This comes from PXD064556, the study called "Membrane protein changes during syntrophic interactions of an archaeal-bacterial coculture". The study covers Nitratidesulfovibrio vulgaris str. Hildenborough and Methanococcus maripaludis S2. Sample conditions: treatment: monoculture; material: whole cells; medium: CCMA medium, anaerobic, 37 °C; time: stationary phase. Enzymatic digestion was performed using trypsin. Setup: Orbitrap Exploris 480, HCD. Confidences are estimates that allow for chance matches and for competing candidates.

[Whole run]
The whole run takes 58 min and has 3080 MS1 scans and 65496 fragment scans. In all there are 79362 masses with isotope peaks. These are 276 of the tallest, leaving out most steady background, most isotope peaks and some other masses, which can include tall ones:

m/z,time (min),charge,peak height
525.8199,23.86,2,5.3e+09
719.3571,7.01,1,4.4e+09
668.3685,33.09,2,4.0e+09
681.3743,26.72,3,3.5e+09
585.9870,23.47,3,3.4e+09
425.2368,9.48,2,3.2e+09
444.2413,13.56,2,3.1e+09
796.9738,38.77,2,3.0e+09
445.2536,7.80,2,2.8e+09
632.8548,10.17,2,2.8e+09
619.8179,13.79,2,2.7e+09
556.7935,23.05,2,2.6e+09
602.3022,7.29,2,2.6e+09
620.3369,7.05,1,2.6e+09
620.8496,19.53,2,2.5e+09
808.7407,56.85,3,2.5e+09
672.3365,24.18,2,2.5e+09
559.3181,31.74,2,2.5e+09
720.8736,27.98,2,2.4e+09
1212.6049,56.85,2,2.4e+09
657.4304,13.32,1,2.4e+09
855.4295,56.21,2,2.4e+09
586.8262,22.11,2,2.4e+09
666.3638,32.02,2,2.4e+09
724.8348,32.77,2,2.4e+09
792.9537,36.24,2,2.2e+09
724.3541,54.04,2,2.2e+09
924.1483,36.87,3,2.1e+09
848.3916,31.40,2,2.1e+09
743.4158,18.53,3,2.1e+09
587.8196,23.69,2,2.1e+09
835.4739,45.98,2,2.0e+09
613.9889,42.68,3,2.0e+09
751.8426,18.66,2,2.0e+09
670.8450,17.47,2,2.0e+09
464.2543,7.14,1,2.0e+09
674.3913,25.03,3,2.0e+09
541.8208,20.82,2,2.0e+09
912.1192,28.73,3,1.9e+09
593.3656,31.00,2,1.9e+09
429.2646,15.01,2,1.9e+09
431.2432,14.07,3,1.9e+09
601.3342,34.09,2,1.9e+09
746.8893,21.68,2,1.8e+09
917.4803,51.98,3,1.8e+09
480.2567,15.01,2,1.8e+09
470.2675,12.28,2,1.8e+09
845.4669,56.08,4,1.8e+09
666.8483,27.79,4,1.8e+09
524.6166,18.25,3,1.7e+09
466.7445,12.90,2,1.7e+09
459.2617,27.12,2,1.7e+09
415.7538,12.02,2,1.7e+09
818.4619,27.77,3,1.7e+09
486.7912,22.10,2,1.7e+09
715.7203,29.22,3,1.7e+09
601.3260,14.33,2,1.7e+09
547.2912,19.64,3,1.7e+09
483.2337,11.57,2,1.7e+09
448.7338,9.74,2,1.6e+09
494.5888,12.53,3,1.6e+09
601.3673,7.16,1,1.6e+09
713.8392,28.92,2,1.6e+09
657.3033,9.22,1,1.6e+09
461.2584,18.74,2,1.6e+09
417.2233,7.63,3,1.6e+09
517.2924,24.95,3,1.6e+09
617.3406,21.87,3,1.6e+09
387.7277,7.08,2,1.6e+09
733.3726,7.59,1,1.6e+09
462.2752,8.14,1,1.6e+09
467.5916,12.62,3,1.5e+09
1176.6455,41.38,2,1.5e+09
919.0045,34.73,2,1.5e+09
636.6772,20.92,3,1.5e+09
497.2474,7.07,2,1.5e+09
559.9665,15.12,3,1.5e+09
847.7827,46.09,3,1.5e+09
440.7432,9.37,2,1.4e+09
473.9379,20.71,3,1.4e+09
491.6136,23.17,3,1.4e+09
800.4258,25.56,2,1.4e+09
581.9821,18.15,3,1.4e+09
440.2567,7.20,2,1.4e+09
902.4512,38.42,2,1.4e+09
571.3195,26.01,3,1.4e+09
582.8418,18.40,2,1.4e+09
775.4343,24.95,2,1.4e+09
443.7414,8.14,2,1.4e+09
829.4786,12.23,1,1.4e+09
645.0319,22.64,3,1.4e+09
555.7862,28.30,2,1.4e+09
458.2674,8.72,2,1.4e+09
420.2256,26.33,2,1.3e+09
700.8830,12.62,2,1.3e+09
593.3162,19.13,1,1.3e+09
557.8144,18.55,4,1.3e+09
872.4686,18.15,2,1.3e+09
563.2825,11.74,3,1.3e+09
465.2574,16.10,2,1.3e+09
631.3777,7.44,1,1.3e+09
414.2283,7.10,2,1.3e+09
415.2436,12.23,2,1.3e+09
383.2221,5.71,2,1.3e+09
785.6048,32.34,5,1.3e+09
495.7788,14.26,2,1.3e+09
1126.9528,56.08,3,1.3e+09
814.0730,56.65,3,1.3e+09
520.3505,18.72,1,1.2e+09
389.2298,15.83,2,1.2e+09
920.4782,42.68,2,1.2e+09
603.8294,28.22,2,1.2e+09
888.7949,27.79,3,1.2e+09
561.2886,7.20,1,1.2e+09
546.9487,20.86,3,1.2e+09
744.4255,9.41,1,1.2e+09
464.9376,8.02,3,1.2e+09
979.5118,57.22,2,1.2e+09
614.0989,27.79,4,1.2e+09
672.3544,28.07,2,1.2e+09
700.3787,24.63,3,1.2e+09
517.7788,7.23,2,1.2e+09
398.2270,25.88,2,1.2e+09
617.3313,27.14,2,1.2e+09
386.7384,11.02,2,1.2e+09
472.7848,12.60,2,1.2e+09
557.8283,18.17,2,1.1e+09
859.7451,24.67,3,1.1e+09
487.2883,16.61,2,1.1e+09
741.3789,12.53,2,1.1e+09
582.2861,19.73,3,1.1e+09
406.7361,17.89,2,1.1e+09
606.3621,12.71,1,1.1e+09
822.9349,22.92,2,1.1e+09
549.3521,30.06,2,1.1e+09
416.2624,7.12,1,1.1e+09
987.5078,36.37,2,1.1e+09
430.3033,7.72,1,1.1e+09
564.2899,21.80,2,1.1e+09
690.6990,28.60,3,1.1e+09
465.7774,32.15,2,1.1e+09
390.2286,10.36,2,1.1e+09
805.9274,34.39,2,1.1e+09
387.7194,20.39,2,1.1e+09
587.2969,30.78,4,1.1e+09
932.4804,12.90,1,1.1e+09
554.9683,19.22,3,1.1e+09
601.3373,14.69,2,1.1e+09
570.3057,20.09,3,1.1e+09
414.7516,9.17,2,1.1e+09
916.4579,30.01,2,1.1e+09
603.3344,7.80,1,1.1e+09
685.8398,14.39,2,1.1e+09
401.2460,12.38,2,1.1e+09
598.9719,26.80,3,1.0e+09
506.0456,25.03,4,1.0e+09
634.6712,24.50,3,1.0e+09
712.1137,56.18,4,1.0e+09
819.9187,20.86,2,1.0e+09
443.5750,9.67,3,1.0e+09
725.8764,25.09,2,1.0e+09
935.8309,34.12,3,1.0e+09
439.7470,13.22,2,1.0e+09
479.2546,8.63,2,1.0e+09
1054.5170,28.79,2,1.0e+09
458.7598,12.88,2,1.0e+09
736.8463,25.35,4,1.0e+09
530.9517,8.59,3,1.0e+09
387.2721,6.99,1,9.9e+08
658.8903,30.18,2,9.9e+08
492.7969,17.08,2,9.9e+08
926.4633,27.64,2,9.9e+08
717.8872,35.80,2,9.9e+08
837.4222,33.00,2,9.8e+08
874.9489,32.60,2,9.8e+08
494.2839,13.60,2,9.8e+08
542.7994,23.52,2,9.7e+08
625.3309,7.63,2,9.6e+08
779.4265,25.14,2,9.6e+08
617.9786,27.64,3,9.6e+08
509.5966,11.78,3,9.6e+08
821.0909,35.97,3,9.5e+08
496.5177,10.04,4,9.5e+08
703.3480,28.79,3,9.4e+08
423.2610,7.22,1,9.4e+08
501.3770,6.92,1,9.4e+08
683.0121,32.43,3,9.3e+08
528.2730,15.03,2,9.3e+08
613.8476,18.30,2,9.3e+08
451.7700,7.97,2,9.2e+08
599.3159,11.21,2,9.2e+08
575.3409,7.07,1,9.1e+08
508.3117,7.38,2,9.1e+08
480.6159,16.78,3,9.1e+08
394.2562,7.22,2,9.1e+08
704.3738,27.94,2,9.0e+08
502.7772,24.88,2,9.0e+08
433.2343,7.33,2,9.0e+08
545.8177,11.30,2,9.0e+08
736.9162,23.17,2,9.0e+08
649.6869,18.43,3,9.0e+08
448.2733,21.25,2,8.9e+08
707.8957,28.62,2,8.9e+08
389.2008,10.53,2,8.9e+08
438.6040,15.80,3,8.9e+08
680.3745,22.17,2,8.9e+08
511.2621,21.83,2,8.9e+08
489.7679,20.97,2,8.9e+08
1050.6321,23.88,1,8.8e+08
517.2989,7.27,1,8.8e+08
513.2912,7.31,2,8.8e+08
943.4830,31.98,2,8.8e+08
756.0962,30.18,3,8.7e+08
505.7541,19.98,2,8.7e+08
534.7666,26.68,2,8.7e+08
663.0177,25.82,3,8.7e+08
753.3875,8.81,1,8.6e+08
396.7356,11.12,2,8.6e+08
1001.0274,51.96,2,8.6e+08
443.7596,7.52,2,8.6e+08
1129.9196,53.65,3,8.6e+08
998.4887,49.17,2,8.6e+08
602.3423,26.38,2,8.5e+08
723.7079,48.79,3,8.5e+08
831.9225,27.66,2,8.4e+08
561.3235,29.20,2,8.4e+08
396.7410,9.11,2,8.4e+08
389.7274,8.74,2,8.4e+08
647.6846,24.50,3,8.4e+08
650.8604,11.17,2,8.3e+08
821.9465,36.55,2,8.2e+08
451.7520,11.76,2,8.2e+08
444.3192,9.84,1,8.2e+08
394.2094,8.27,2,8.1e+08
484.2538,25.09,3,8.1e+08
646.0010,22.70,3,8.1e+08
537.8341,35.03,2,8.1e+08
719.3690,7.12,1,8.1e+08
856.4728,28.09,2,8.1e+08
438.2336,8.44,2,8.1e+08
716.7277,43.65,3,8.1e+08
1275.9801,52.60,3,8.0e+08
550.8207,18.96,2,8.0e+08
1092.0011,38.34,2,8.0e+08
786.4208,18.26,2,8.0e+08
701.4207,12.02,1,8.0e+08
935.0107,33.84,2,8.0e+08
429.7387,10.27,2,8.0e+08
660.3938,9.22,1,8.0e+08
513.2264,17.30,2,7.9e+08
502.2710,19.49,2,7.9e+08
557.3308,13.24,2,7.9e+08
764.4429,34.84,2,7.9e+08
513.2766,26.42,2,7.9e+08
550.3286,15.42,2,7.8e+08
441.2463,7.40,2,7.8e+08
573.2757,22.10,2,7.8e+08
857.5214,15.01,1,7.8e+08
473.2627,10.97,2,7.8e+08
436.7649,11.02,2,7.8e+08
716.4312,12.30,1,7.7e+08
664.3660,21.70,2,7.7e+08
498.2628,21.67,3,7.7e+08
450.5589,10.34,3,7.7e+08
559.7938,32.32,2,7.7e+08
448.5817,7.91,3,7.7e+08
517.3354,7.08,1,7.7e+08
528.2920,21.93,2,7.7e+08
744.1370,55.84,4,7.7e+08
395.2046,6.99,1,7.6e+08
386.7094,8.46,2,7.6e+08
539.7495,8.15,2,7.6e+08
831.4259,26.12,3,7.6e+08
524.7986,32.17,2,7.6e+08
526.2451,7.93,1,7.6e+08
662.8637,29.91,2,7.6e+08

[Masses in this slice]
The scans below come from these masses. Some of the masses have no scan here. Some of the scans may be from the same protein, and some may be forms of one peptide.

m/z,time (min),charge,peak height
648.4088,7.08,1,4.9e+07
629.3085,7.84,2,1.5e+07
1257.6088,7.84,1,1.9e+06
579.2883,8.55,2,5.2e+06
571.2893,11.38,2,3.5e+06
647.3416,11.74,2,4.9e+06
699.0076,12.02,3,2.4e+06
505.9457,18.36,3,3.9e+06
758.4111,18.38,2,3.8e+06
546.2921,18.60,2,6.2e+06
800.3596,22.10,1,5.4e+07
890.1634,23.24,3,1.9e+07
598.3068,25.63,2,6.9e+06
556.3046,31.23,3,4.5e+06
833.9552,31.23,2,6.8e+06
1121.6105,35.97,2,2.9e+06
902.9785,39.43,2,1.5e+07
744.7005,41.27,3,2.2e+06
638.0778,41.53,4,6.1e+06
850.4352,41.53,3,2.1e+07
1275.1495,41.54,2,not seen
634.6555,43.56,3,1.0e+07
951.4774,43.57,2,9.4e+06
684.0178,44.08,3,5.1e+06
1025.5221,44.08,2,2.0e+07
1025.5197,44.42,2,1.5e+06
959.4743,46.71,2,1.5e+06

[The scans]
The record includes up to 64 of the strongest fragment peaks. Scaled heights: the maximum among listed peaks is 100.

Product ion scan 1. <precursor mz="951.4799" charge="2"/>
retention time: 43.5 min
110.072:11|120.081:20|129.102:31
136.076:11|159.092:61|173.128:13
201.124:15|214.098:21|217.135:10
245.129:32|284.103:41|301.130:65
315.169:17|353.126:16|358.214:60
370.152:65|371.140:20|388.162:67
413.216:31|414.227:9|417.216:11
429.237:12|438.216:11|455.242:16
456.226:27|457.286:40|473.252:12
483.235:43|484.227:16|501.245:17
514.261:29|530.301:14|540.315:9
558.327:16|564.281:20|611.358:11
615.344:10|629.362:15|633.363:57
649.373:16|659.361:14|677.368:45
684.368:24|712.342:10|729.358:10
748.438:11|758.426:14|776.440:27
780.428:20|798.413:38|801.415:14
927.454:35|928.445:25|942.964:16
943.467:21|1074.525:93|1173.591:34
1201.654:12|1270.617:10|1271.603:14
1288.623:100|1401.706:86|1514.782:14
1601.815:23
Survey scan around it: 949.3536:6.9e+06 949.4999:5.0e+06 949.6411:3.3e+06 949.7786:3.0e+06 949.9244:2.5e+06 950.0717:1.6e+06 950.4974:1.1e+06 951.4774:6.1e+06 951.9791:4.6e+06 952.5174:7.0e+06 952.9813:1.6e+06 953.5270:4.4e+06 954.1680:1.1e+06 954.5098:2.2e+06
Leading candidate: WNSIIDVFENGLTHEK
Estimated confidence: 99%
Annotated peaks: 110.072 -> imm. H; 120.081 -> imm. F; 129.102 -> y1-H2O; 159.092 -> imm. W; 173.128 -> int. SI-CO; 201.124 -> int. SI; 284.103 -> b2-NH3; 301.130 -> b2; 315.169 -> int. NSI; 370.152 -> b3-H2O; 371.140 -> b3-NH3; 388.162 -> b3; 413.216 -> y3; 429.237 -> int. SIID; 473.252 -> a4; 483.235 -> b4-H2O; 501.245 -> b4; 514.261 -> y4; 684.368 -> y6; 729.358 -> b6; 798.413 -> y7; 801.415 -> y14 2+; 927.454 -> y8; 942.964 -> prec-NH3 2+; 943.467 -> prec-NH3 2+ M+1; 1074.525 -> y9; 1173.591 -> y10; 1270.617 -> y11-H2O; 1271.603 -> y11-NH3; 1288.623 -> y11; 1401.706 -> y12; 1514.782 -> y13; 1601.815 -> y14

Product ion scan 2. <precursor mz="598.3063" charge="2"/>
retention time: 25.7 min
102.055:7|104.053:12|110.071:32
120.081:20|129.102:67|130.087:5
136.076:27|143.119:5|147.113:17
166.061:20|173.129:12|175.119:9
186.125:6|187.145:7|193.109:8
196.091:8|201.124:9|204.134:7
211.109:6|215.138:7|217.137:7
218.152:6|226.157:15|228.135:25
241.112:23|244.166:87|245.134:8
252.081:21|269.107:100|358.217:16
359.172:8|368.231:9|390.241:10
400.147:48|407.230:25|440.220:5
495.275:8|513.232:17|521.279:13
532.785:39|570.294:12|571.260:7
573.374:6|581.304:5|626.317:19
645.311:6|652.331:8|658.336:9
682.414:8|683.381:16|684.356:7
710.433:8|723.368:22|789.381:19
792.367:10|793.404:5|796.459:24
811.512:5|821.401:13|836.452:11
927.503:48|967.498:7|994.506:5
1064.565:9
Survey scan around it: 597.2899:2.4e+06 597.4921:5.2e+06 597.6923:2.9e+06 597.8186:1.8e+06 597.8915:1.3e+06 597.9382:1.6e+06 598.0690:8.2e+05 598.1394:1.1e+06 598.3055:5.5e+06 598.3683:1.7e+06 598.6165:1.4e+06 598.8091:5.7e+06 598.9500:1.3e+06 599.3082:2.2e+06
Leading candidate: MHMIIYYPK
Estimated confidence: 99%
Annotated peaks: 104.053 -> imm. M; 110.071 -> imm. H; 129.102 -> y1-H2O; 130.087 -> y1-NH3; 136.076 -> imm. Y; 147.113 -> y1; 217.137 -> int. MI-CO; 226.157 -> y2-H2O; 241.112 -> a2; 244.166 -> y2; 245.134 -> int. MI; 269.107 -> b2; 358.217 -> int. MII; 390.241 -> int. IIY; 400.147 -> b3; 407.230 -> y3; 440.220 -> int. IYY; 495.275 -> int. HMII; 513.232 -> b4; 521.279 -> int. MIIY; 532.785 -> y8 2+; 570.294 -> y4; 626.317 -> b5; 683.381 -> y5; 789.381 -> b6; 796.459 -> y6; 927.503 -> y7; 1064.565 -> y8

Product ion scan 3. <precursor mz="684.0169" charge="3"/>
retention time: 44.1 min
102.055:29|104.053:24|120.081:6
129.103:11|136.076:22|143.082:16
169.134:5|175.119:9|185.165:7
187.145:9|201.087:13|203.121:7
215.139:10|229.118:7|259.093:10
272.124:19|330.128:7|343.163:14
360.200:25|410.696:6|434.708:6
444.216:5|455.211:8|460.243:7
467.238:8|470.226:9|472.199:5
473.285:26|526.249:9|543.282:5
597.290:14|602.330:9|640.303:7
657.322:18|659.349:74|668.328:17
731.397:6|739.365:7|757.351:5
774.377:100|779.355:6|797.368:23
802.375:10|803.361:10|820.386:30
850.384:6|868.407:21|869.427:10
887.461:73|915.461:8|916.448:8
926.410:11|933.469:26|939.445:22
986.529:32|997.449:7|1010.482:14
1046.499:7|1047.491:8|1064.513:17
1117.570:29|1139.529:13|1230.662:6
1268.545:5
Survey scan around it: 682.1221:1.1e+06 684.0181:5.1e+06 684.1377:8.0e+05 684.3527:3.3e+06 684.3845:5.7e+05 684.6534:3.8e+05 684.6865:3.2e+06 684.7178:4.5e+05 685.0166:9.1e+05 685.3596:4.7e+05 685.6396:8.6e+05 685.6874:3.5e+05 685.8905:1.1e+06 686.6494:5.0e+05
Leading candidate: LTGGDVNYLMVLDGELGQR
Estimated confidence: 99%
Annotated peaks: 102.055 -> imm. E; 104.053 -> imm. M; 136.076 -> imm. Y; 175.119 -> y1; 187.145 -> a2; 215.139 -> b2; 229.118 -> int. LD; 272.124 -> int. GDV; 360.200 -> y3; 473.285 -> y4; 543.282 -> b6; 602.330 -> y5; 657.322 -> b7; 659.349 -> y6; 757.351 -> y7-NH3; 774.377 -> y7; 802.375 -> b8-H2O; 803.361 -> b8-NH3; 820.386 -> b8; 887.461 -> y8; 915.461 -> b9-H2O; 916.448 -> b9-NH3; 933.469 -> b9; 986.529 -> y9; 1046.499 -> b10-H2O; 1047.491 -> b10-NH3; 1064.513 -> b10; 1117.570 -> y10; 1230.662 -> y11

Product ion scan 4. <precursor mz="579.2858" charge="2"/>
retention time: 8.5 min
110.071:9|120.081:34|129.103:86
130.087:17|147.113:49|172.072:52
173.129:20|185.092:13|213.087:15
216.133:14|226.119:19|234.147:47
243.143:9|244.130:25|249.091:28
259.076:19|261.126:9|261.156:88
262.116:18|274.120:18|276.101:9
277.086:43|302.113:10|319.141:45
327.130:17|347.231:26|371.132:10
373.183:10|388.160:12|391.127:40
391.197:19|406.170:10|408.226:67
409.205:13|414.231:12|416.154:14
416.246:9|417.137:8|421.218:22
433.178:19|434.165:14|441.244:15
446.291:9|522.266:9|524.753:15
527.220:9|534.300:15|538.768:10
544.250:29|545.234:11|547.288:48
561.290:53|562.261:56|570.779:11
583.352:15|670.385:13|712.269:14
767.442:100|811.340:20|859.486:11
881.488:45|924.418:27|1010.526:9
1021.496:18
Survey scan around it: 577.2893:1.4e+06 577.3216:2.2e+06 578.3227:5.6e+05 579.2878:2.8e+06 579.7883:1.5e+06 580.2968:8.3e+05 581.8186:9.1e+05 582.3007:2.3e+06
Leading candidate: M[Oxidation]ENPSHVISK
Estimated confidence: 99%
Annotated peaks: 110.071 -> imm. H; 129.103 -> y1-H2O; 130.087 -> y1-NH3; 147.113 -> y1; 213.087 -> b2-CH4SO; 216.133 -> y2-H2O; 234.147 -> y2; 249.091 -> a2; 259.076 -> b2-H2O; 277.086 -> b2; 327.130 -> b3-CH4SO; 347.231 -> y3; 391.127 -> b3; 406.170 -> b7 2+; 421.218 -> int. PSHV; 441.244 -> y8 2+; 446.291 -> y4; 534.300 -> int. PSHVI; 547.288 -> prec-CH4SO 2+; 570.779 -> prec-NH3 2+; 583.352 -> y5; 670.385 -> y6; 712.269 -> b6; 767.442 -> y7; 811.340 -> b7; 881.488 -> y8; 924.418 -> b8; 1010.526 -> y9

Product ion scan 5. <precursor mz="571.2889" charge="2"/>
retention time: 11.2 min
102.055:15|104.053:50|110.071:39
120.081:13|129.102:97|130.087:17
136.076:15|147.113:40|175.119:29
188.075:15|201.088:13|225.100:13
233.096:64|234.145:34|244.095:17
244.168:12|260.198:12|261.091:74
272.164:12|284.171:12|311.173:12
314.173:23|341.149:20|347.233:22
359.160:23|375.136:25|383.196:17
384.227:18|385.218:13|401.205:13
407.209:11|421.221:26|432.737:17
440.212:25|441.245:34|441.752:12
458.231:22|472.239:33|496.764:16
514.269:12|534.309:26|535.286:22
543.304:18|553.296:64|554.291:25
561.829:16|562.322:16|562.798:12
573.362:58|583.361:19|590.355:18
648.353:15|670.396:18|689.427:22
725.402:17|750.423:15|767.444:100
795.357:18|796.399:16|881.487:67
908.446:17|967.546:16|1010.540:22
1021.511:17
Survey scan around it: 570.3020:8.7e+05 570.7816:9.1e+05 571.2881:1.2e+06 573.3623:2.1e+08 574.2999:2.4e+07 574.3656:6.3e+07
Compared with scan 4, this peptide measures about 15.99 Da lighter. The peaks in common include scan 4's y2, y3, y5, y6, y7, y8, y8 2+ and y9. Shifted by that mass: that scan's b2 to 261.091, b3 to 375.136, b7 to 795.357.
Leading candidate: MENPSHVISK
Estimated confidence: 99%
Annotated peaks: 102.055 -> imm. E; 104.053 -> imm. M; 110.071 -> imm. H; 129.102 -> y1-H2O; 130.087 -> y1-NH3; 147.113 -> y1; 225.100 -> int. SH; 233.096 -> a2; 234.145 -> y2; 244.095 -> int. EN; 261.091 -> b2; 341.149 -> int. ENP; 347.233 -> y3; 375.136 -> b3; 384.227 -> y7 2+; 421.221 -> int. PSHV; 432.737 -> y8-NH3 2+; 441.245 -> y8 2+; 496.764 -> y9-H2O 2+; 534.309 -> int. PSHVI; 583.361 -> y5; 670.396 -> y6; 750.423 -> y7-NH3; 767.444 -> y7; 795.357 -> b7; 881.487 -> y8; 908.446 -> b8; 1010.540 -> y9

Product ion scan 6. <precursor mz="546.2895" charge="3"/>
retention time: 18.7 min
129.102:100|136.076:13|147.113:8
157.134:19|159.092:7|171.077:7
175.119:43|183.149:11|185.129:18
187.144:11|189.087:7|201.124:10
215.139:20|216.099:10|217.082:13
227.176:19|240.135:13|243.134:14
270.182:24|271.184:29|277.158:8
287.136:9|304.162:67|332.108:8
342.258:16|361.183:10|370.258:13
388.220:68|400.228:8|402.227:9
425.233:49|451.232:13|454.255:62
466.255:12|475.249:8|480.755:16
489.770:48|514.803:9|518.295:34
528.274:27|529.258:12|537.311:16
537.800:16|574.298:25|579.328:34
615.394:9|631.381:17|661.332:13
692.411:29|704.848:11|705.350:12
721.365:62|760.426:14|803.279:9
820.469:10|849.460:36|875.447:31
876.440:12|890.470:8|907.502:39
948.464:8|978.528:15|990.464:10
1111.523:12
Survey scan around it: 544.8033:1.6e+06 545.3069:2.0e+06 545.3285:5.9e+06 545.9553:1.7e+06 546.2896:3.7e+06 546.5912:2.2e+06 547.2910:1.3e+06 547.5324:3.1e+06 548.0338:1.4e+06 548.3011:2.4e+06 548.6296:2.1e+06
Leading candidate: KVSPIYDDTQKWR as its M+1 isotope
Estimated confidence: 70%
Other possibilities: YIAADELETITIER [15%]
More than one sequence is compatible with the scan.
Annotated peaks (best match): 136.076 -> imm. Y; 159.092 -> imm. W; 175.119 -> y1; 661.332 -> y10 2+; 704.848 -> y11 2+; 705.350 -> y11 2+ M+1; 948.464 -> y7; 1111.523 -> y8

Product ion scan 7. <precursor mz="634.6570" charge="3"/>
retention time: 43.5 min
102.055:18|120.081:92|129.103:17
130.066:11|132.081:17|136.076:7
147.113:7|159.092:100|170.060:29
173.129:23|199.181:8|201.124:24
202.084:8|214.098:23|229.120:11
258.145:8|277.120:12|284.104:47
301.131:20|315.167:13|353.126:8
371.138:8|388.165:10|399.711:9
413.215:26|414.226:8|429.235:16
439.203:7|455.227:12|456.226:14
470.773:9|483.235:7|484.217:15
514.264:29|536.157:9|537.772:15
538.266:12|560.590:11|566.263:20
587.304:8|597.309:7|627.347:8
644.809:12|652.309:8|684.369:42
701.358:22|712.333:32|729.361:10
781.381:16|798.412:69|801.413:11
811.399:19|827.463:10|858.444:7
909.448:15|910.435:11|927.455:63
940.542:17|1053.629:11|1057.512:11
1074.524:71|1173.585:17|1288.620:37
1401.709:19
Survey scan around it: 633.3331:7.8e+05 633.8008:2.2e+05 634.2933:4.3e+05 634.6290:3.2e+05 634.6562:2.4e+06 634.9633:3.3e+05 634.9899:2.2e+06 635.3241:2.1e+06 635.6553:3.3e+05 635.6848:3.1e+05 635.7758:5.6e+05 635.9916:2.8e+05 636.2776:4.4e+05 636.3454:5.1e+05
The same neutral mass as scan 1, at another charge and at about the same time. Shared peaks include that scan's y6, y7, y8, y9, y10, y11, y12 and y14 2+.
Leading candidate: WNSIIDVFENGLTHEK
Estimated confidence: 99%
Annotated peaks: 102.055 -> imm. E; 120.081 -> imm. F; 129.103 -> y1-H2O; 130.066 -> y2-NH3 2+; 147.113 -> y1; 159.092 -> imm. W; 173.129 -> int. SI-CO; 201.124 -> int. SI; 202.084 -> int. NS; 229.120 -> int. ID; 258.145 -> y2-H2O; 277.120 -> int. FE; 284.104 -> b2-NH3; 301.131 -> b2; 315.167 -> int. NSI; 371.138 -> b3-NH3; 388.165 -> b3; 399.711 -> y7 2+; 413.215 -> y3; 429.235 -> int. SIID; 455.227 -> y8-H2O 2+; 483.235 -> b4-H2O; 484.217 -> b4-NH3; 514.264 -> y4; 537.772 -> y9 2+; 587.304 -> y10 2+; 597.309 -> b5-NH3; 627.347 -> y5; 644.809 -> y11 2+; 684.369 -> y6; 701.358 -> y12 2+; 712.333 -> b6-NH3; 729.361 -> b6; 781.381 -> y7-NH3; 798.412 -> y7; 801.413 -> y14 2+; 811.399 -> b7-NH3; 858.444 -> y15 2+; 909.448 -> y8-H2O; 910.435 -> y8-NH3; 927.455 -> y8; 1057.512 -> y9-NH3; 1074.524 -> y9; 1173.585 -> y10; 1288.620 -> y11; 1401.709 -> y12

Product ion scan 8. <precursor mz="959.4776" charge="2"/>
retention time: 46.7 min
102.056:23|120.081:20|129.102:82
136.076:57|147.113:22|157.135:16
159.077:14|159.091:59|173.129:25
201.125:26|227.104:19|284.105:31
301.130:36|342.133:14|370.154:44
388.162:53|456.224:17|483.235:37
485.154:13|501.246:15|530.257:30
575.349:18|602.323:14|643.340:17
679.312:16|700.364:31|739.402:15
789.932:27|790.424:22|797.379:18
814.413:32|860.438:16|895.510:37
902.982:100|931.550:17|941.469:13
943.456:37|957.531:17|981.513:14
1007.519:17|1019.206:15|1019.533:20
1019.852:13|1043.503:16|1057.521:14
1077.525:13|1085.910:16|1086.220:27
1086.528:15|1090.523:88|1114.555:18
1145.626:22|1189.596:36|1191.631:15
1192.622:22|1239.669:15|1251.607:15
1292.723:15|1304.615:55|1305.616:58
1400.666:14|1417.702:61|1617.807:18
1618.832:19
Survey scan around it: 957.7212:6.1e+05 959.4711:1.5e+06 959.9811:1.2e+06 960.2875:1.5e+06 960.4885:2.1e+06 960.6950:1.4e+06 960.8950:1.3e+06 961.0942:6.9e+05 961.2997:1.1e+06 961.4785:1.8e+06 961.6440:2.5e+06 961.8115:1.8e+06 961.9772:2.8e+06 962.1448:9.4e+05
Compared with scan 7, the neutral mass is about 15.99 Da heavier. Shared peaks include that scan's b2, b3 and y1. Shifted by that mass: scan 7's y4 to 530.257, y5 to 643.340, y6 to 700.364, y7 to 814.413, y8 to 943.456.
Leading candidate: WNSIIDVFENGLTH[Oxidation]EK
Estimated confidence: 70%
Annotated peaks: 102.056 -> imm. E; 120.081 -> imm. F; 129.102 -> y1-H2O; 147.113 -> y1; 159.091 -> imm. W; 173.129 -> int. SI-CO; 201.125 -> int. SI; 284.105 -> b2-NH3; 301.130 -> b2; 370.154 -> b3-H2O; 388.162 -> b3; 483.235 -> b4-H2O; 501.246 -> b4; 530.257 -> y4; 643.340 -> y5; 700.364 -> y6; 797.379 -> y7-NH3; 814.413 -> y7; 943.456 -> y8; 1086.528 -> b9-H2O; 1090.523 -> y9; 1189.596 -> y10; 1304.615 -> y11; 1305.616 -> y11 M+1; 1400.666 -> y12-NH3; 1417.702 -> y12; 1617.807 -> y14

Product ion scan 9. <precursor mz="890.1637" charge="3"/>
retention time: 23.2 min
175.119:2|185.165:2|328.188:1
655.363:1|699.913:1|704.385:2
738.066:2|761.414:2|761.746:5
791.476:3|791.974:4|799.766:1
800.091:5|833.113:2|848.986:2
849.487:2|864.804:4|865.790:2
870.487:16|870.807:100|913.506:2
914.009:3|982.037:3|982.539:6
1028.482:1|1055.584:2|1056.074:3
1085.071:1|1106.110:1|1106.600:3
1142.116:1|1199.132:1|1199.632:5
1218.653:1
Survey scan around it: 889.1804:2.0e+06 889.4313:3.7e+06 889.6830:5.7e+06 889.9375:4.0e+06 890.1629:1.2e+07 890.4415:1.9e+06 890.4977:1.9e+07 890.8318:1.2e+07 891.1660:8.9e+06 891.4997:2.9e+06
Leading candidate: unassigned

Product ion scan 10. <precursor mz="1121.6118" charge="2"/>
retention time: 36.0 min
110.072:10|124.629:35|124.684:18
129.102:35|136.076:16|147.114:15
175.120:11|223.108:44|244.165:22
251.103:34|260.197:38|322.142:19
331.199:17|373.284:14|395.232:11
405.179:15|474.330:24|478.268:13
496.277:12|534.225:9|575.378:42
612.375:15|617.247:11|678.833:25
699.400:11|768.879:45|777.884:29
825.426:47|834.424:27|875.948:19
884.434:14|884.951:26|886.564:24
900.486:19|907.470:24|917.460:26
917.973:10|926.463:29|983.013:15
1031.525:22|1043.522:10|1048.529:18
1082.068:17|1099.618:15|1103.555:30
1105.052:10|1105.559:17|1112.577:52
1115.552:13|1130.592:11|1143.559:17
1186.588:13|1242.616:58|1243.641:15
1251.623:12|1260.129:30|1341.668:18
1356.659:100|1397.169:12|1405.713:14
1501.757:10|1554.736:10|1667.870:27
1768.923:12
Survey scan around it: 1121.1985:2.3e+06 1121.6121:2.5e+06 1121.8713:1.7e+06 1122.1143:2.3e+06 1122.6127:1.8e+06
Leading candidate: GMLGQIEREEVNPTITTILK
Estimated confidence: 90%
Annotated peaks: 129.102 -> y1-H2O; 147.114 -> y1; 260.197 -> y2; 373.284 -> y3; 474.330 -> y4; 575.378 -> y5; 678.833 -> b12 2+; 768.879 -> b14-H2O 2+; 777.884 -> b14 2+; 825.426 -> b15-H2O 2+; 834.424 -> b15 2+; 875.948 -> b16-H2O 2+; 884.951 -> b16 2+; 886.564 -> y8; 926.463 -> b17-H2O 2+; 983.013 -> b18-H2O 2+; 1115.552 -> a10; 1143.559 -> b10; 1242.616 -> b11; 1356.659 -> b12

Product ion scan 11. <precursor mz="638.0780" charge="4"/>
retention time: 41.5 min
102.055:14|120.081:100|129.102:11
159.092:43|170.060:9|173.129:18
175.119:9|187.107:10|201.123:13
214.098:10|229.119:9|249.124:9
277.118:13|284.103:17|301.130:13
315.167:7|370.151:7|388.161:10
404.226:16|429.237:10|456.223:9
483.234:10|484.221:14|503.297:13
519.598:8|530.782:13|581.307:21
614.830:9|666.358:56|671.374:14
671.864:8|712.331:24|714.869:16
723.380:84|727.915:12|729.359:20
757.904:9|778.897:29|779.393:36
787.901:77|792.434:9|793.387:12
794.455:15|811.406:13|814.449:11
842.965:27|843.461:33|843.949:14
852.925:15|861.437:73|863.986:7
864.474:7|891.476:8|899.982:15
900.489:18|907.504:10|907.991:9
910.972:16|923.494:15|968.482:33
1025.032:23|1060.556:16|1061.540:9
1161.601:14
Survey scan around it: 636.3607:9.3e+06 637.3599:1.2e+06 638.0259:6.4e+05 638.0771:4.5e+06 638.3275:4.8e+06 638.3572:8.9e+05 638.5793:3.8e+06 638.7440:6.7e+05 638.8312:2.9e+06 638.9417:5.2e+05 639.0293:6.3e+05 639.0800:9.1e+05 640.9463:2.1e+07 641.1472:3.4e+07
Against scan 7, this peptide measures about 647.33 Da heavier. Recurring here: that scan's b2, b3 and b6. Shifted by that mass, divided by the ion's charge: that scan's y1 to 794.455 (y6 here), y3 to 1060.556 (y8 here), y4 to 1161.601 (y9 here), y7 2+ to 723.380 (y12 2+ here), y9 2+ to 861.437 (y14 2+ here).
Leading candidate: WNSIIDVFENGLTHEKYVTQR
Estimated confidence: 99%
Annotated peaks: 102.055 -> imm. E; 120.081 -> imm. F; 159.092 -> imm. W; 173.129 -> int. SI-CO; 175.119 -> y1; 201.123 -> int. SI; 229.119 -> int. ID; 249.124 -> int. FE-CO; 277.118 -> int. FE; 284.103 -> b2-NH3; 301.130 -> b2; 315.167 -> int. NSI; 370.151 -> b3-H2O; 388.161 -> b3; 404.226 -> y3; 429.237 -> int. SIID; 483.234 -> b4-H2O; 484.221 -> b4-NH3; 503.297 -> y4; 530.782 -> y8 2+; 581.307 -> y9 2+; 666.358 -> y5; 712.331 -> b6-NH3; 714.869 -> y12-NH3 2+; 723.380 -> y12 2+; 729.359 -> b6; 778.897 -> y13-H2O 2+; 779.393 -> y13-NH3 2+; 787.901 -> y13 2+; 794.455 -> y6; 811.406 -> b7-NH3; 852.925 -> y14-NH3 2+; 861.437 -> y14 2+; 910.972 -> y15 2+; 923.494 -> y7; 968.482 -> y16 2+; 1025.032 -> y17 2+; 1060.556 -> y8; 1161.601 -> y9

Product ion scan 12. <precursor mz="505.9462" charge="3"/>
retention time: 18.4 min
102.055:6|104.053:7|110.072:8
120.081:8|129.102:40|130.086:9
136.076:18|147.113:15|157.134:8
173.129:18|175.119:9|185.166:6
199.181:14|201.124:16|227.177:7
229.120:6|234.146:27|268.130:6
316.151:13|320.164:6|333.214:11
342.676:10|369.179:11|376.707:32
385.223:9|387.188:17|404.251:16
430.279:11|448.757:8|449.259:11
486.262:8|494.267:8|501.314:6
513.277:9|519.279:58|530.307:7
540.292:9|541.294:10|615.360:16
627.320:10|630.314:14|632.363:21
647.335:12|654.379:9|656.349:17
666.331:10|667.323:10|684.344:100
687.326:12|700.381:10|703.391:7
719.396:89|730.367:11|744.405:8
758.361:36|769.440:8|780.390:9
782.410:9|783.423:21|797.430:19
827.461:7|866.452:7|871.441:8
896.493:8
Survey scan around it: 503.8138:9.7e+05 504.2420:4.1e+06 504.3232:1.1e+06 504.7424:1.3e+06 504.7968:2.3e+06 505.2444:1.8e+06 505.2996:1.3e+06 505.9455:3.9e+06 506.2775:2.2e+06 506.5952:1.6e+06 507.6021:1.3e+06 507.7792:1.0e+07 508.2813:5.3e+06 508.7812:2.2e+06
Leading candidate: IRNENGLSLDAVSK
Estimated confidence: 99%
Annotated peaks: 102.055 -> imm. E; 129.102 -> y1-H2O; 130.086 -> y1-NH3; 147.113 -> y1; 173.129 -> int. LS-CO; 201.124 -> int. LS; 229.120 -> int. LD; 234.146 -> y2; 316.151 -> int. SLD; 333.214 -> y3; 342.676 -> b6 2+; 387.188 -> int. SLDA; 404.251 -> y4; 513.277 -> b4; 519.279 -> y5; 627.320 -> b5; 632.363 -> y6; 656.349 -> a6; 666.331 -> b6-H2O; 667.323 -> b6-NH3; 684.344 -> b6; 719.396 -> y7; 797.430 -> b7; 866.452 -> b8-H2O

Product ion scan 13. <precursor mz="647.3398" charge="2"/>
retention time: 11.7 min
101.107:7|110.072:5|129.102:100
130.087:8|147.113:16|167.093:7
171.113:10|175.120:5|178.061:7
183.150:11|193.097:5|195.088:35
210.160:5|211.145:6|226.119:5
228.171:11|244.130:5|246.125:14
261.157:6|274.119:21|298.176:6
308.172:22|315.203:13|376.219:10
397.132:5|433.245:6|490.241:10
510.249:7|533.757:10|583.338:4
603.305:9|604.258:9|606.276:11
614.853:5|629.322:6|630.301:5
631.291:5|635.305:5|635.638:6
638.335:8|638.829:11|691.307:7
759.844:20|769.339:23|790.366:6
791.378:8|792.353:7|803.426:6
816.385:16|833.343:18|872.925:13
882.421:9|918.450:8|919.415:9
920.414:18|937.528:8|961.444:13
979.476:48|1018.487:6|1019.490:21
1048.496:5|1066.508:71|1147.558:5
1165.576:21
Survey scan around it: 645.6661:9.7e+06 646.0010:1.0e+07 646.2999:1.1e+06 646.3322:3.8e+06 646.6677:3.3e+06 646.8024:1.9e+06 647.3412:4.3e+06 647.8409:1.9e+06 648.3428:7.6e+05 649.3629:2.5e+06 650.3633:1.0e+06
Leading candidate: KVSPIYDDTQK
Estimated confidence: 99%
Annotated peaks: 101.107 -> a1; 129.102 -> y1-H2O; 130.087 -> y1-NH3; 147.113 -> y1; 210.160 -> b2-H2O; 211.145 -> b2-NH3; 228.171 -> b2; 298.176 -> b3-NH3; 315.203 -> b3; 376.219 -> y3; 490.241 -> y8 2+; 533.757 -> y9 2+; 604.258 -> int. PIYDD; 606.276 -> y5; 638.335 -> prec-H2O 2+; 638.829 -> prec-NH3 2+; 769.339 -> y6; 803.426 -> b7; 882.421 -> y7; 918.450 -> b8; 979.476 -> y8; 1048.496 -> y9-H2O; 1066.508 -> y9; 1147.558 -> b10; 1165.576 -> y10

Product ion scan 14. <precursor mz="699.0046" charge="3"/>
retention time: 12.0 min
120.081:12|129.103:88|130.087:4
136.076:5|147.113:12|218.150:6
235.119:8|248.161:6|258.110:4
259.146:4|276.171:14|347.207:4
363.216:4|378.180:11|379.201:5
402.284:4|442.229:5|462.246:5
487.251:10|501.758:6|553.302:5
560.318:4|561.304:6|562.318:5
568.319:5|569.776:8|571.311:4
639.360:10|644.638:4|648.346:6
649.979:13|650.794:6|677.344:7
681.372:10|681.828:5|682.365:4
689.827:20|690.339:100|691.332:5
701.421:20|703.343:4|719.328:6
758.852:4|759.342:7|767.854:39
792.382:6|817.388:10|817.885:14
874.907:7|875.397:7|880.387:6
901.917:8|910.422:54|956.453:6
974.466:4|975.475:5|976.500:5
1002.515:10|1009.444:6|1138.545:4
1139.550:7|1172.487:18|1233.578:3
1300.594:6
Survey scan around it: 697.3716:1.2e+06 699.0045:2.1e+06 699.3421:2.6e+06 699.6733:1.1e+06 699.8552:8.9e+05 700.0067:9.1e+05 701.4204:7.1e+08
Leading candidate: FKADVPHKYENNGSEMTK
Estimated confidence: 99%
Annotated peaks: 120.081 -> imm. F; 129.103 -> y1-H2O; 130.087 -> y1-NH3; 136.076 -> imm. Y; 147.113 -> y1; 248.161 -> y2; 259.146 -> b2-NH3; 276.171 -> b2; 347.207 -> b3; 363.216 -> int. PHK; 379.201 -> y3; 561.304 -> b5; 649.979 -> y17 3+; 650.794 -> y11 2+; 719.328 -> y12 2+; 758.852 -> y13-H2O 2+; 759.342 -> y13-NH3 2+; 767.854 -> y13 2+; 817.388 -> y14 2+; 817.885 -> y14 2+ M+1; 874.907 -> y15 2+; 880.387 -> y8; 901.917 -> y16-NH3 2+; 910.422 -> y16 2+; 974.466 -> y17 2+; 1172.487 -> y10; 1300.594 -> y11

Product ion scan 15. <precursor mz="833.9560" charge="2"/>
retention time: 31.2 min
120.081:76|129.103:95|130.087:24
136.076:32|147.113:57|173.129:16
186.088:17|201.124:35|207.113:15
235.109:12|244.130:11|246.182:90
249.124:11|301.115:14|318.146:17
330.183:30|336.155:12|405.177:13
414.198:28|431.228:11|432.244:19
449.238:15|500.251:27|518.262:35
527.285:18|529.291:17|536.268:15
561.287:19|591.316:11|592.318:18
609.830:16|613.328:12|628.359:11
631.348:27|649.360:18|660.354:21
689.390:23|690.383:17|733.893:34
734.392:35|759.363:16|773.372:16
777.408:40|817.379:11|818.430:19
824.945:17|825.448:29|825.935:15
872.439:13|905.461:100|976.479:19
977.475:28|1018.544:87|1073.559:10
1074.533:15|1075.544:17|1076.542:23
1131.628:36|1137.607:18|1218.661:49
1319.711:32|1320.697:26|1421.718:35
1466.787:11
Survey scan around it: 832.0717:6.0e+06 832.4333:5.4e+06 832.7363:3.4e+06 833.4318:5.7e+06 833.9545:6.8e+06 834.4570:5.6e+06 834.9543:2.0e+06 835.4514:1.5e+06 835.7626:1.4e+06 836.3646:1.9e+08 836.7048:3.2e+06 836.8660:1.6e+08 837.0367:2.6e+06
Leading candidate: ISFTSLLSEKEADVK
Estimated confidence: 99%
Annotated peaks: 120.081 -> imm. F; 129.103 -> y1-H2O; 130.087 -> y1-NH3; 147.113 -> y1; 173.129 -> a2; 201.124 -> b2; 207.113 -> int. SF-CO; 235.109 -> int. SF; 246.182 -> y2; 249.124 -> int. FT; 318.146 -> int. SFT-H2O; 330.183 -> b3-H2O; 336.155 -> int. SFT; 431.228 -> b4-H2O; 432.244 -> y4; 449.238 -> b4; 518.262 -> b5-H2O; 536.268 -> b5; 561.287 -> y5; 609.830 -> y11 2+; 631.348 -> b6-H2O; 649.360 -> b6; 660.354 -> y12 2+; 689.390 -> y6; 733.893 -> y13 2+; 734.392 -> y13 2+ M+1; 777.408 -> y14 2+; 818.430 -> y7; 824.945 -> prec-H2O 2+; 825.448 -> prec-H2O 2+ M+1; 905.461 -> y8; 1018.544 -> y9; 1131.628 -> y10; 1218.661 -> y11; 1319.711 -> y12; 1421.718 -> b13; 1466.787 -> y13

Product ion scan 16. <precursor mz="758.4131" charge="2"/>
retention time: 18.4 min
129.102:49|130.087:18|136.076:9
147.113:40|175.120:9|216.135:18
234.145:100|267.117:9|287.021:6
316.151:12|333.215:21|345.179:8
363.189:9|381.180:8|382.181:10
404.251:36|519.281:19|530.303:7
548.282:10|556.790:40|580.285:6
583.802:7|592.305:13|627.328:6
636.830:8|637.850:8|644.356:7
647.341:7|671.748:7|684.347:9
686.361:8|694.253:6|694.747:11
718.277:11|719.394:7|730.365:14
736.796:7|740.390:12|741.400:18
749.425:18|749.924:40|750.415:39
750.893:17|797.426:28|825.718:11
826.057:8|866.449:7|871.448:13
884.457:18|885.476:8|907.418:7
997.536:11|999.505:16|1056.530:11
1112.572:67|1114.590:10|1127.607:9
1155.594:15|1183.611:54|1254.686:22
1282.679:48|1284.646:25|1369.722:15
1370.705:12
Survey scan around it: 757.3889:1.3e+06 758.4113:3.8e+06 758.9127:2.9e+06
The same neutral mass as scan 12, at another charge and at about the same time. The peaks in common include that scan's b6, b7, y1, y2, y3, y4, y5 and y7.
Leading candidate: IRNENGLSLDAVSK
Estimated confidence: 99%
Annotated peaks: 129.102 -> y1-H2O; 130.087 -> y1-NH3; 147.113 -> y1; 216.135 -> y2-H2O; 234.145 -> y2; 316.151 -> int. SLD; 333.215 -> y3; 404.251 -> y4; 519.281 -> y5; 548.282 -> b10-NH3 2+; 556.790 -> b10 2+; 583.802 -> b11-NH3 2+; 592.305 -> b11 2+; 627.328 -> b5; 684.347 -> b6; 719.394 -> y7; 797.426 -> b7; 866.449 -> b8-H2O; 884.457 -> b8; 997.536 -> b9; 1112.572 -> b10; 1183.611 -> b11; 1254.686 -> a12; 1282.679 -> b12; 1369.722 -> b13

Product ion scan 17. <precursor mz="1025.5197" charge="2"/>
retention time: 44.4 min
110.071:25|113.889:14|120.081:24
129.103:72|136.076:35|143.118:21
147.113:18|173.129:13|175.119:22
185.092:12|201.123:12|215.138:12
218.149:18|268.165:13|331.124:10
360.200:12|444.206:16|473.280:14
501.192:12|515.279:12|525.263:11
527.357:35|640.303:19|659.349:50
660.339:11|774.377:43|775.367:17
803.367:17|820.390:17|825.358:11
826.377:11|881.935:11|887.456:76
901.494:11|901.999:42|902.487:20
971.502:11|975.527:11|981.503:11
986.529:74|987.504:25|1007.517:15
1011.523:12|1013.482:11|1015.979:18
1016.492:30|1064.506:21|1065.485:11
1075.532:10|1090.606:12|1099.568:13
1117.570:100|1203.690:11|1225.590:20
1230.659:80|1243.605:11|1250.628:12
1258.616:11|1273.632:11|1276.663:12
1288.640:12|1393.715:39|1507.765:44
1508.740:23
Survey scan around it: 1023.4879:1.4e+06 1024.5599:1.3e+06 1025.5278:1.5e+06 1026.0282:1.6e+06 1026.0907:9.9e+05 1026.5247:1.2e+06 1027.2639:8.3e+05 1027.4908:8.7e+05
The same neutral mass as scan 3, in a different charge state and at about the same time. Recurring here: that scan's y3, y4, y6, y7, y8, y9, y10 and y11.
Leading candidate: LTGGDVNYLMVLDGELGQR
Estimated confidence: 99%
Annotated peaks: 136.076 -> imm. Y; 175.119 -> y1; 215.138 -> b2; 331.124 -> int. TGGD; 360.200 -> y3; 444.206 -> b5; 473.280 -> y4; 525.263 -> b6-H2O; 640.303 -> b7-NH3; 659.349 -> y6; 774.377 -> y7; 803.367 -> b8-NH3; 820.390 -> b8; 887.456 -> y8; 986.529 -> y9; 1064.506 -> b10; 1099.568 -> y10-H2O; 1117.570 -> y10; 1230.659 -> y11; 1276.663 -> b12; 1393.715 -> y12; 1507.765 -> y13

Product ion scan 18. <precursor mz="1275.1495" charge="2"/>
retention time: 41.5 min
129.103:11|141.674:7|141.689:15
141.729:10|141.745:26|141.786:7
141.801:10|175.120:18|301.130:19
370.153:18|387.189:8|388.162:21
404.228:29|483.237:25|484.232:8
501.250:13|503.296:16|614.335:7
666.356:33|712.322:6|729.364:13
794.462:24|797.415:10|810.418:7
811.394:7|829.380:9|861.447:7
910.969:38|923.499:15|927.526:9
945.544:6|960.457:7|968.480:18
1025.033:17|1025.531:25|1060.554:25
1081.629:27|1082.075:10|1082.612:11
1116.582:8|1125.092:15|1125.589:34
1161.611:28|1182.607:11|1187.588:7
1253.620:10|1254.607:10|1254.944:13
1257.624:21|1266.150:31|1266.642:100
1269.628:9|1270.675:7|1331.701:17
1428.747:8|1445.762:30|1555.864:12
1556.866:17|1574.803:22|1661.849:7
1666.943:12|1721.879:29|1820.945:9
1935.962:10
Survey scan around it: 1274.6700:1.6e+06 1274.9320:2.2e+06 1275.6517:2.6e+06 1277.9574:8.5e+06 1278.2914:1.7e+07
Same neutral mass as scan 11, in a different charge state and at about the same time. The peaks in common include that scan's y6, y7, y8, y9, y14 2+, y15 2+, y16 2+ and y17 2+.
Leading candidate: WNSIIDVFENGLTHEKYVTQR
Estimated confidence: 99%
Annotated peaks: 175.120 -> y1; 301.130 -> b2; 370.153 -> b3-H2O; 388.162 -> b3; 404.228 -> y3; 483.237 -> b4-H2O; 501.250 -> b4; 503.296 -> y4; 614.335 -> b5; 666.356 -> y5; 712.322 -> b6-NH3; 729.364 -> b6; 794.462 -> y6; 810.418 -> b7-H2O; 811.394 -> b7-NH3; 861.447 -> y14 2+; 910.969 -> y15 2+; 923.499 -> y7; 968.480 -> y16 2+; 1025.033 -> y17 2+; 1025.531 -> y17 2+ M+1; 1060.554 -> y8; 1116.582 -> y19-NH3 2+; 1125.092 -> y19 2+; 1125.589 -> y19 2+ M+1; 1161.611 -> y9; 1266.150 -> prec-H2O 2+; 1266.642 -> prec-NH3 2+; 1331.701 -> y11; 1428.747 -> y12-NH3; 1445.762 -> y12; 1574.803 -> y13; 1721.879 -> y14; 1820.945 -> y15; 1935.962 -> y16

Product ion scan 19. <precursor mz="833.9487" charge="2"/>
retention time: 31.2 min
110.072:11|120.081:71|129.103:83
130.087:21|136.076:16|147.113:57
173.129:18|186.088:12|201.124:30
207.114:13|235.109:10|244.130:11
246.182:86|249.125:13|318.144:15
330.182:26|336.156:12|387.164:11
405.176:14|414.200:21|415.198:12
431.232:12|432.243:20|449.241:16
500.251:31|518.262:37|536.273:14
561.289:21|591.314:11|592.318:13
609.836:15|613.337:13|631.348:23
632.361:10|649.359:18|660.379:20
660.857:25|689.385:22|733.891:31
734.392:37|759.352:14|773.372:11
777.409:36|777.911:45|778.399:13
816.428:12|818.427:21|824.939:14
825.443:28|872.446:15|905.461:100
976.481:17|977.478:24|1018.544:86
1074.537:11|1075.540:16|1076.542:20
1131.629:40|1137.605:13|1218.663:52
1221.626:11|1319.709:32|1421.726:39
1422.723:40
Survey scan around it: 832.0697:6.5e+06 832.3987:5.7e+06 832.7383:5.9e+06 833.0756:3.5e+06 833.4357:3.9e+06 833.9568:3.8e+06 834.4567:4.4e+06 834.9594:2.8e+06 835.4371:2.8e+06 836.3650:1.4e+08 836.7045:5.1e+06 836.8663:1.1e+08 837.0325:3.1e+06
Same precursor as scan 15 and at about the same time. The peaks in common include that scan's y8, y9, y10, y11, y11 2+, y12, y13 2+ and y14 2+.
Leading candidate: ISFTSLLSEKEADVK
Estimated confidence: 99%
Annotated peaks: 120.081 -> imm. F; 129.103 -> y1-H2O; 130.087 -> y1-NH3; 147.113 -> y1; 173.129 -> a2; 201.124 -> b2; 207.114 -> int. SF-CO; 235.109 -> int. SF; 246.182 -> y2; 249.125 -> int. FT; 318.144 -> int. SFT-H2O; 330.182 -> b3-H2O; 336.156 -> int. SFT; 431.232 -> b4-H2O; 432.243 -> y4; 449.241 -> b4; 518.262 -> b5-H2O; 536.273 -> b5; 561.289 -> y5; 609.836 -> y11 2+; 631.348 -> b6-H2O; 649.359 -> b6; 689.385 -> y6; 733.891 -> y13 2+; 734.392 -> y13 2+ M+1; 777.409 -> y14 2+; 777.911 -> y14 2+ M+1; 818.427 -> y7; 824.939 -> prec-H2O 2+; 825.443 -> prec-NH3 2+; 905.461 -> y8; 1018.544 -> y9; 1131.629 -> y10; 1218.663 -> y11; 1319.709 -> y12; 1421.726 -> b13; 1422.723 -> b13 M+1

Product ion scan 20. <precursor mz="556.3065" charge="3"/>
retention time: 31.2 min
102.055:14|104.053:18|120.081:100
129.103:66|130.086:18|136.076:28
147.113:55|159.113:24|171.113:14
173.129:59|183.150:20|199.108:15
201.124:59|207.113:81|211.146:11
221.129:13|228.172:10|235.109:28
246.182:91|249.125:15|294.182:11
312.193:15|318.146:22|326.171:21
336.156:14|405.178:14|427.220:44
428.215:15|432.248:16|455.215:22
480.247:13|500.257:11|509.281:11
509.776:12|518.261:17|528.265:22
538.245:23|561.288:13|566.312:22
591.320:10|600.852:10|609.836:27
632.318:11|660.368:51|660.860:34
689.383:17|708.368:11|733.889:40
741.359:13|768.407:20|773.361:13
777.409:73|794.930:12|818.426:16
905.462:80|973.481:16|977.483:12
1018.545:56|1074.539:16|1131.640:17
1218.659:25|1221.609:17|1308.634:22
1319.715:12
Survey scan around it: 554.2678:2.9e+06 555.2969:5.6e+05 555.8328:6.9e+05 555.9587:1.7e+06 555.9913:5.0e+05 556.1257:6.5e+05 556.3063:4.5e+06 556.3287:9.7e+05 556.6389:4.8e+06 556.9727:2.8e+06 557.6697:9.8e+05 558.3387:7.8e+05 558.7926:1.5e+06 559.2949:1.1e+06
Same neutral mass as scan 15, at another charge and at about the same time. The peaks in common include that scan's y9, y10, y11, y11 2+, y12, y12 2+, y13 2+ and y14 2+.
Leading candidate: ISFTSLLSEKEADVK
Estimated confidence: 99%
Annotated peaks: 102.055 -> imm. E; 120.081 -> imm. F; 129.103 -> y1-H2O; 130.086 -> y1-NH3; 147.113 -> y1; 173.129 -> a2; 201.124 -> b2; 207.113 -> int. SF-CO; 221.129 -> int. FT-CO; 228.172 -> y2-H2O; 235.109 -> int. SF; 246.182 -> y2; 249.125 -> int. FT; 318.146 -> int. SFT-H2O; 336.156 -> int. SFT; 432.248 -> y4; 509.776 -> y9 2+; 518.261 -> b5-H2O; 561.288 -> y5; 566.312 -> y10 2+; 609.836 -> y11 2+; 660.368 -> y12 2+; 689.383 -> y6; 733.889 -> y13 2+; 768.407 -> y14-H2O 2+; 777.409 -> y14 2+; 818.426 -> y7; 905.462 -> y8; 1018.545 -> y9; 1131.640 -> y10; 1218.659 -> y11; 1319.715 -> y12

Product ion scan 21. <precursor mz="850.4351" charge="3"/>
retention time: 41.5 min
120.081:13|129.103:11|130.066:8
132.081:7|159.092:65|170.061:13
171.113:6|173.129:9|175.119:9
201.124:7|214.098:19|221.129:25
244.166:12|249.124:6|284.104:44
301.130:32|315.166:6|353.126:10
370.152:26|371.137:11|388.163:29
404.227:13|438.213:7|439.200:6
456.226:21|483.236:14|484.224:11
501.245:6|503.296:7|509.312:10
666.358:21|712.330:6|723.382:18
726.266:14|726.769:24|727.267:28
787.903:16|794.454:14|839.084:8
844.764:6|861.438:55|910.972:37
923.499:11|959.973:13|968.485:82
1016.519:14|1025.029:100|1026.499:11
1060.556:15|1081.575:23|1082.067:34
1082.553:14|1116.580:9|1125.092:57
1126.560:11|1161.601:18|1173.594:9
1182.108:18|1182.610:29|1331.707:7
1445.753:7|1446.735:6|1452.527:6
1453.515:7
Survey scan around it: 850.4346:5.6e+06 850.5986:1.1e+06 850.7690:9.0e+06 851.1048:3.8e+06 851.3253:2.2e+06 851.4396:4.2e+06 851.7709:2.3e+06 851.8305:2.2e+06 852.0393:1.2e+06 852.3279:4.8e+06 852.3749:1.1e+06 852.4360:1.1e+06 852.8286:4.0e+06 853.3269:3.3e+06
Same neutral mass as scan 11, at another charge and at about the same time. Recurring here: that scan's y8, y9, y12 2+, y13 2+, y14 2+, y15 2+, y16 2+ and y17 2+.
Leading candidate: WNSIIDVFENGLTHEKYVTQR
Estimated confidence: 99%
Annotated peaks: 120.081 -> imm. F; 159.092 -> imm. W; 171.113 -> int. GL; 173.129 -> int. SI-CO; 175.119 -> y1; 201.124 -> int. SI; 284.104 -> b2-NH3; 301.130 -> b2; 315.166 -> int. NSI; 370.152 -> b3-H2O; 371.137 -> b3-NH3; 388.163 -> b3; 404.227 -> y3; 483.236 -> b4-H2O; 484.224 -> b4-NH3; 501.245 -> b4; 503.296 -> y4; 666.358 -> y5; 712.330 -> b6-NH3; 723.382 -> y12 2+; 787.903 -> y13 2+; 794.454 -> y6; 844.764 -> prec-NH3 3+; 861.438 -> y14 2+; 910.972 -> y15 2+; 923.499 -> y7; 959.973 -> y16-NH3 2+; 968.485 -> y16 2+; 1016.519 -> y17-NH3 2+; 1025.029 -> y17 2+; 1060.556 -> y8; 1081.575 -> y18 2+; 1116.580 -> y19-NH3 2+; 1125.092 -> y19 2+; 1161.601 -> y9; 1173.594 -> y20-NH3 2+; 1182.108 -> y20 2+; 1182.610 -> y20 2+ M+1; 1331.707 -> y11; 1445.753 -> y12

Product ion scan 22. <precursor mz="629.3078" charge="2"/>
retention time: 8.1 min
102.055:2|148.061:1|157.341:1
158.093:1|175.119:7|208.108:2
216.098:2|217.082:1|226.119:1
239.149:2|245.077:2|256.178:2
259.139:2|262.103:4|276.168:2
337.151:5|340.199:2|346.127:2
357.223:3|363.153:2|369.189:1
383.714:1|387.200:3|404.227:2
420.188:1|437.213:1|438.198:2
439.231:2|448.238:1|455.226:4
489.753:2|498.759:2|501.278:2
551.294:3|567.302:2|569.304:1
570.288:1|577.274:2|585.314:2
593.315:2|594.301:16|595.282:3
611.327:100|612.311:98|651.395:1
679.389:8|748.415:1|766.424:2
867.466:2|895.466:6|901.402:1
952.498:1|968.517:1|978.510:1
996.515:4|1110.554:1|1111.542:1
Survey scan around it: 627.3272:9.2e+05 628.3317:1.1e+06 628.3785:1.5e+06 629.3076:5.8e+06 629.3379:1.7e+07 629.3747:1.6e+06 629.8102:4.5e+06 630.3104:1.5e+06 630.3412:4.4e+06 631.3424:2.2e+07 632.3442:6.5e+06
Leading candidate: VRTPPQSETNE
Estimated confidence: 99%
Annotated peaks: 102.055 -> imm. E; 148.061 -> y1; 239.149 -> b2-NH3; 245.077 -> y2-NH3; 256.178 -> b2; 262.103 -> y2; 276.168 -> b5 2+; 340.199 -> b6 2+; 346.127 -> y3-NH3; 357.223 -> b3; 363.153 -> y3; 383.714 -> b7 2+; 439.231 -> b8-H2O 2+; 448.238 -> b8 2+; 489.753 -> b9-H2O 2+; 498.759 -> b9 2+; 651.395 -> a6; 679.389 -> b6; 748.415 -> b7-H2O; 766.424 -> b7; 867.466 -> a8; 895.466 -> b8; 901.402 -> y8; 968.517 -> a9; 978.510 -> b9-H2O; 996.515 -> b9; 1110.554 -> b10

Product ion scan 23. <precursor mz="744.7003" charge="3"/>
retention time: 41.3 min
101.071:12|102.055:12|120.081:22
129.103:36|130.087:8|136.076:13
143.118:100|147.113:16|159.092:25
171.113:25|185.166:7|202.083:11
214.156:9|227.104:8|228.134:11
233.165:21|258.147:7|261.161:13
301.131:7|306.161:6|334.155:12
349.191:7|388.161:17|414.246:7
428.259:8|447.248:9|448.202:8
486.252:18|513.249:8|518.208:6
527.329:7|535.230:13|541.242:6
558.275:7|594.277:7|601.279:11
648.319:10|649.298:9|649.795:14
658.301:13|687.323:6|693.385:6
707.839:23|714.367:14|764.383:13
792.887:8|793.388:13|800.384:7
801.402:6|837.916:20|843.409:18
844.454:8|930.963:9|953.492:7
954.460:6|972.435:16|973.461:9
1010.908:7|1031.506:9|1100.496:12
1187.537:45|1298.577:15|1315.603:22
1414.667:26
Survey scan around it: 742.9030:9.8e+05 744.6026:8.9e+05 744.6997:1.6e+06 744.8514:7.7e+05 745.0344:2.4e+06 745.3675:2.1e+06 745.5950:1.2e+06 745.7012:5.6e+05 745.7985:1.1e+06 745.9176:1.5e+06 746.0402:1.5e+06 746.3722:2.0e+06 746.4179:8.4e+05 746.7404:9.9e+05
Leading candidate: GISNWFIVQSQEELDHAMK
Estimated confidence: 99%
Annotated peaks: 101.071 -> imm. Q; 102.055 -> imm. E; 120.081 -> imm. F; 129.103 -> y1-H2O; 130.087 -> y1-NH3; 143.118 -> a2; 147.113 -> y1; 159.092 -> imm. W; 171.113 -> b2; 202.083 -> int. SN; 228.134 -> int. VQ; 233.165 -> int. FI-CO; 258.147 -> b3; 261.161 -> int. FI; 301.131 -> int. NW; 306.161 -> int. WF-CO; 334.155 -> int. WF; 349.191 -> y3; 388.161 -> int. SNW; 448.202 -> int. NWF; 486.252 -> y4; 535.230 -> int. SNWF; 541.242 -> b5-NH3; 558.275 -> b5; 594.277 -> y10 2+; 601.279 -> y5; 649.298 -> y11-H2O 2+; 649.795 -> y11-NH3 2+; 658.301 -> y11 2+; 687.323 -> b6-H2O; 707.839 -> y12 2+; 714.367 -> y6; 764.383 -> y13 2+; 801.402 -> b7-NH3; 837.916 -> y14 2+; 843.409 -> y7; 930.963 -> y15 2+; 972.435 -> y8; 1031.506 -> y17 2+; 1100.496 -> y9; 1187.537 -> y10; 1298.577 -> y11-NH3; 1315.603 -> y11; 1414.667 -> y12

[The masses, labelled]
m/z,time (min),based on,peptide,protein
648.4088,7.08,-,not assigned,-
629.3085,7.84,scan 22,VRTPPQSETNE,Ferritin (Q6LY34)
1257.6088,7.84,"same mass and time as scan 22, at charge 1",VRTPPQSETNE,Ferritin (Q6LY34)
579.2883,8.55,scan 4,M[Oxidation]ENPSHVISK,HTH cro/C1-type domain-containing protein (Q6M0R0)
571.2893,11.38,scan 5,MENPSHVISK,HTH cro/C1-type domain-containing protein (Q6M0R0)
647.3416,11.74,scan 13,KVSPIYDDTQK,HTH cro/C1-type domain-containing protein (Q6M0R0)
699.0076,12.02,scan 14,FKADVPHKYENNGSEMTK,HTH cro/C1-type domain-containing protein (Q6M0R0)
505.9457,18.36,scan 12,IRNENGLSLDAVSK,HTH cro/C1-type domain-containing protein (Q6M0R0)
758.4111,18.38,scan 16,IRNENGLSLDAVSK,HTH cro/C1-type domain-containing protein (Q6M0R0)
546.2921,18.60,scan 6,KVSPIYDDTQKWR as its M+1 isotope (uncertain),"HTH cro/C1-type domain-containing protein (Q6M0R0), if the peptide is right"
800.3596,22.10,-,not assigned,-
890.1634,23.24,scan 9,not assigned,-
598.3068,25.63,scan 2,MHMIIYYPK,HTH cro/C1-type domain-containing protein (Q6M0R0)
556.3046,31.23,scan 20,ISFTSLLSEKEADVK,HTH cro/C1-type domain-containing protein (Q6M0R0)
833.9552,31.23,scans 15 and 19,ISFTSLLSEKEADVK,HTH cro/C1-type domain-containing protein (Q6M0R0)
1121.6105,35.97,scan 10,GMLGQIEREEVNPTITTILK,HTH cro/C1-type domain-containing protein (Q6M0R0)
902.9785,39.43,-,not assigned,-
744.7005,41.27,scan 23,GISNWFIVQSQEELDHAMK,Ferritin (Q6LY34)
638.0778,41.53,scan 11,WNSIIDVFENGLTHEKYVTQR,Ferritin (Q6LY34)
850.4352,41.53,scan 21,WNSIIDVFENGLTHEKYVTQR,Ferritin (Q6LY34)
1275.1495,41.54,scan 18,WNSIIDVFENGLTHEKYVTQR,Ferritin (Q6LY34)
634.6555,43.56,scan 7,WNSIIDVFENGLTHEK,Ferritin (Q6LY34)
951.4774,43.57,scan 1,WNSIIDVFENGLTHEK,Ferritin (Q6LY34)
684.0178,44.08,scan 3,LTGGDVNYLMVLDGELGQR,Ferritin (Q6LY34)
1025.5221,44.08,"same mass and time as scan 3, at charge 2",LTGGDVNYLMVLDGELGQR,Ferritin (Q6LY34)
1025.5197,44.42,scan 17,LTGGDVNYLMVLDGELGQR,Ferritin (Q6LY34)
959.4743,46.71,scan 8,WNSIIDVFENGLTH[Oxidation]EK (uncertain),"Ferritin (Q6LY34), if the peptide is right"

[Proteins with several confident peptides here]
- Scans 1, 3, 7, 11, 17, 18, 21, 22 and 23: 5 peptides of Ferritin (MMP1159, Q6LY34). These scans cover residues 37-55, 79-99 and 142-171 of its 171 residues. Scan 8 may belong here too.
- Scans 2, 4, 5, 10, 12, 13, 14, 15, 16, 19 and 20: 7 peptides of HTH cro/C1-type domain-containing protein (MMP0209, Q6M0R0). These scans cover residues 1-10, 15-28, 35-54, 61-75, 81-91 and 158-184 of its 184 residues. Scan 6 may belong here too.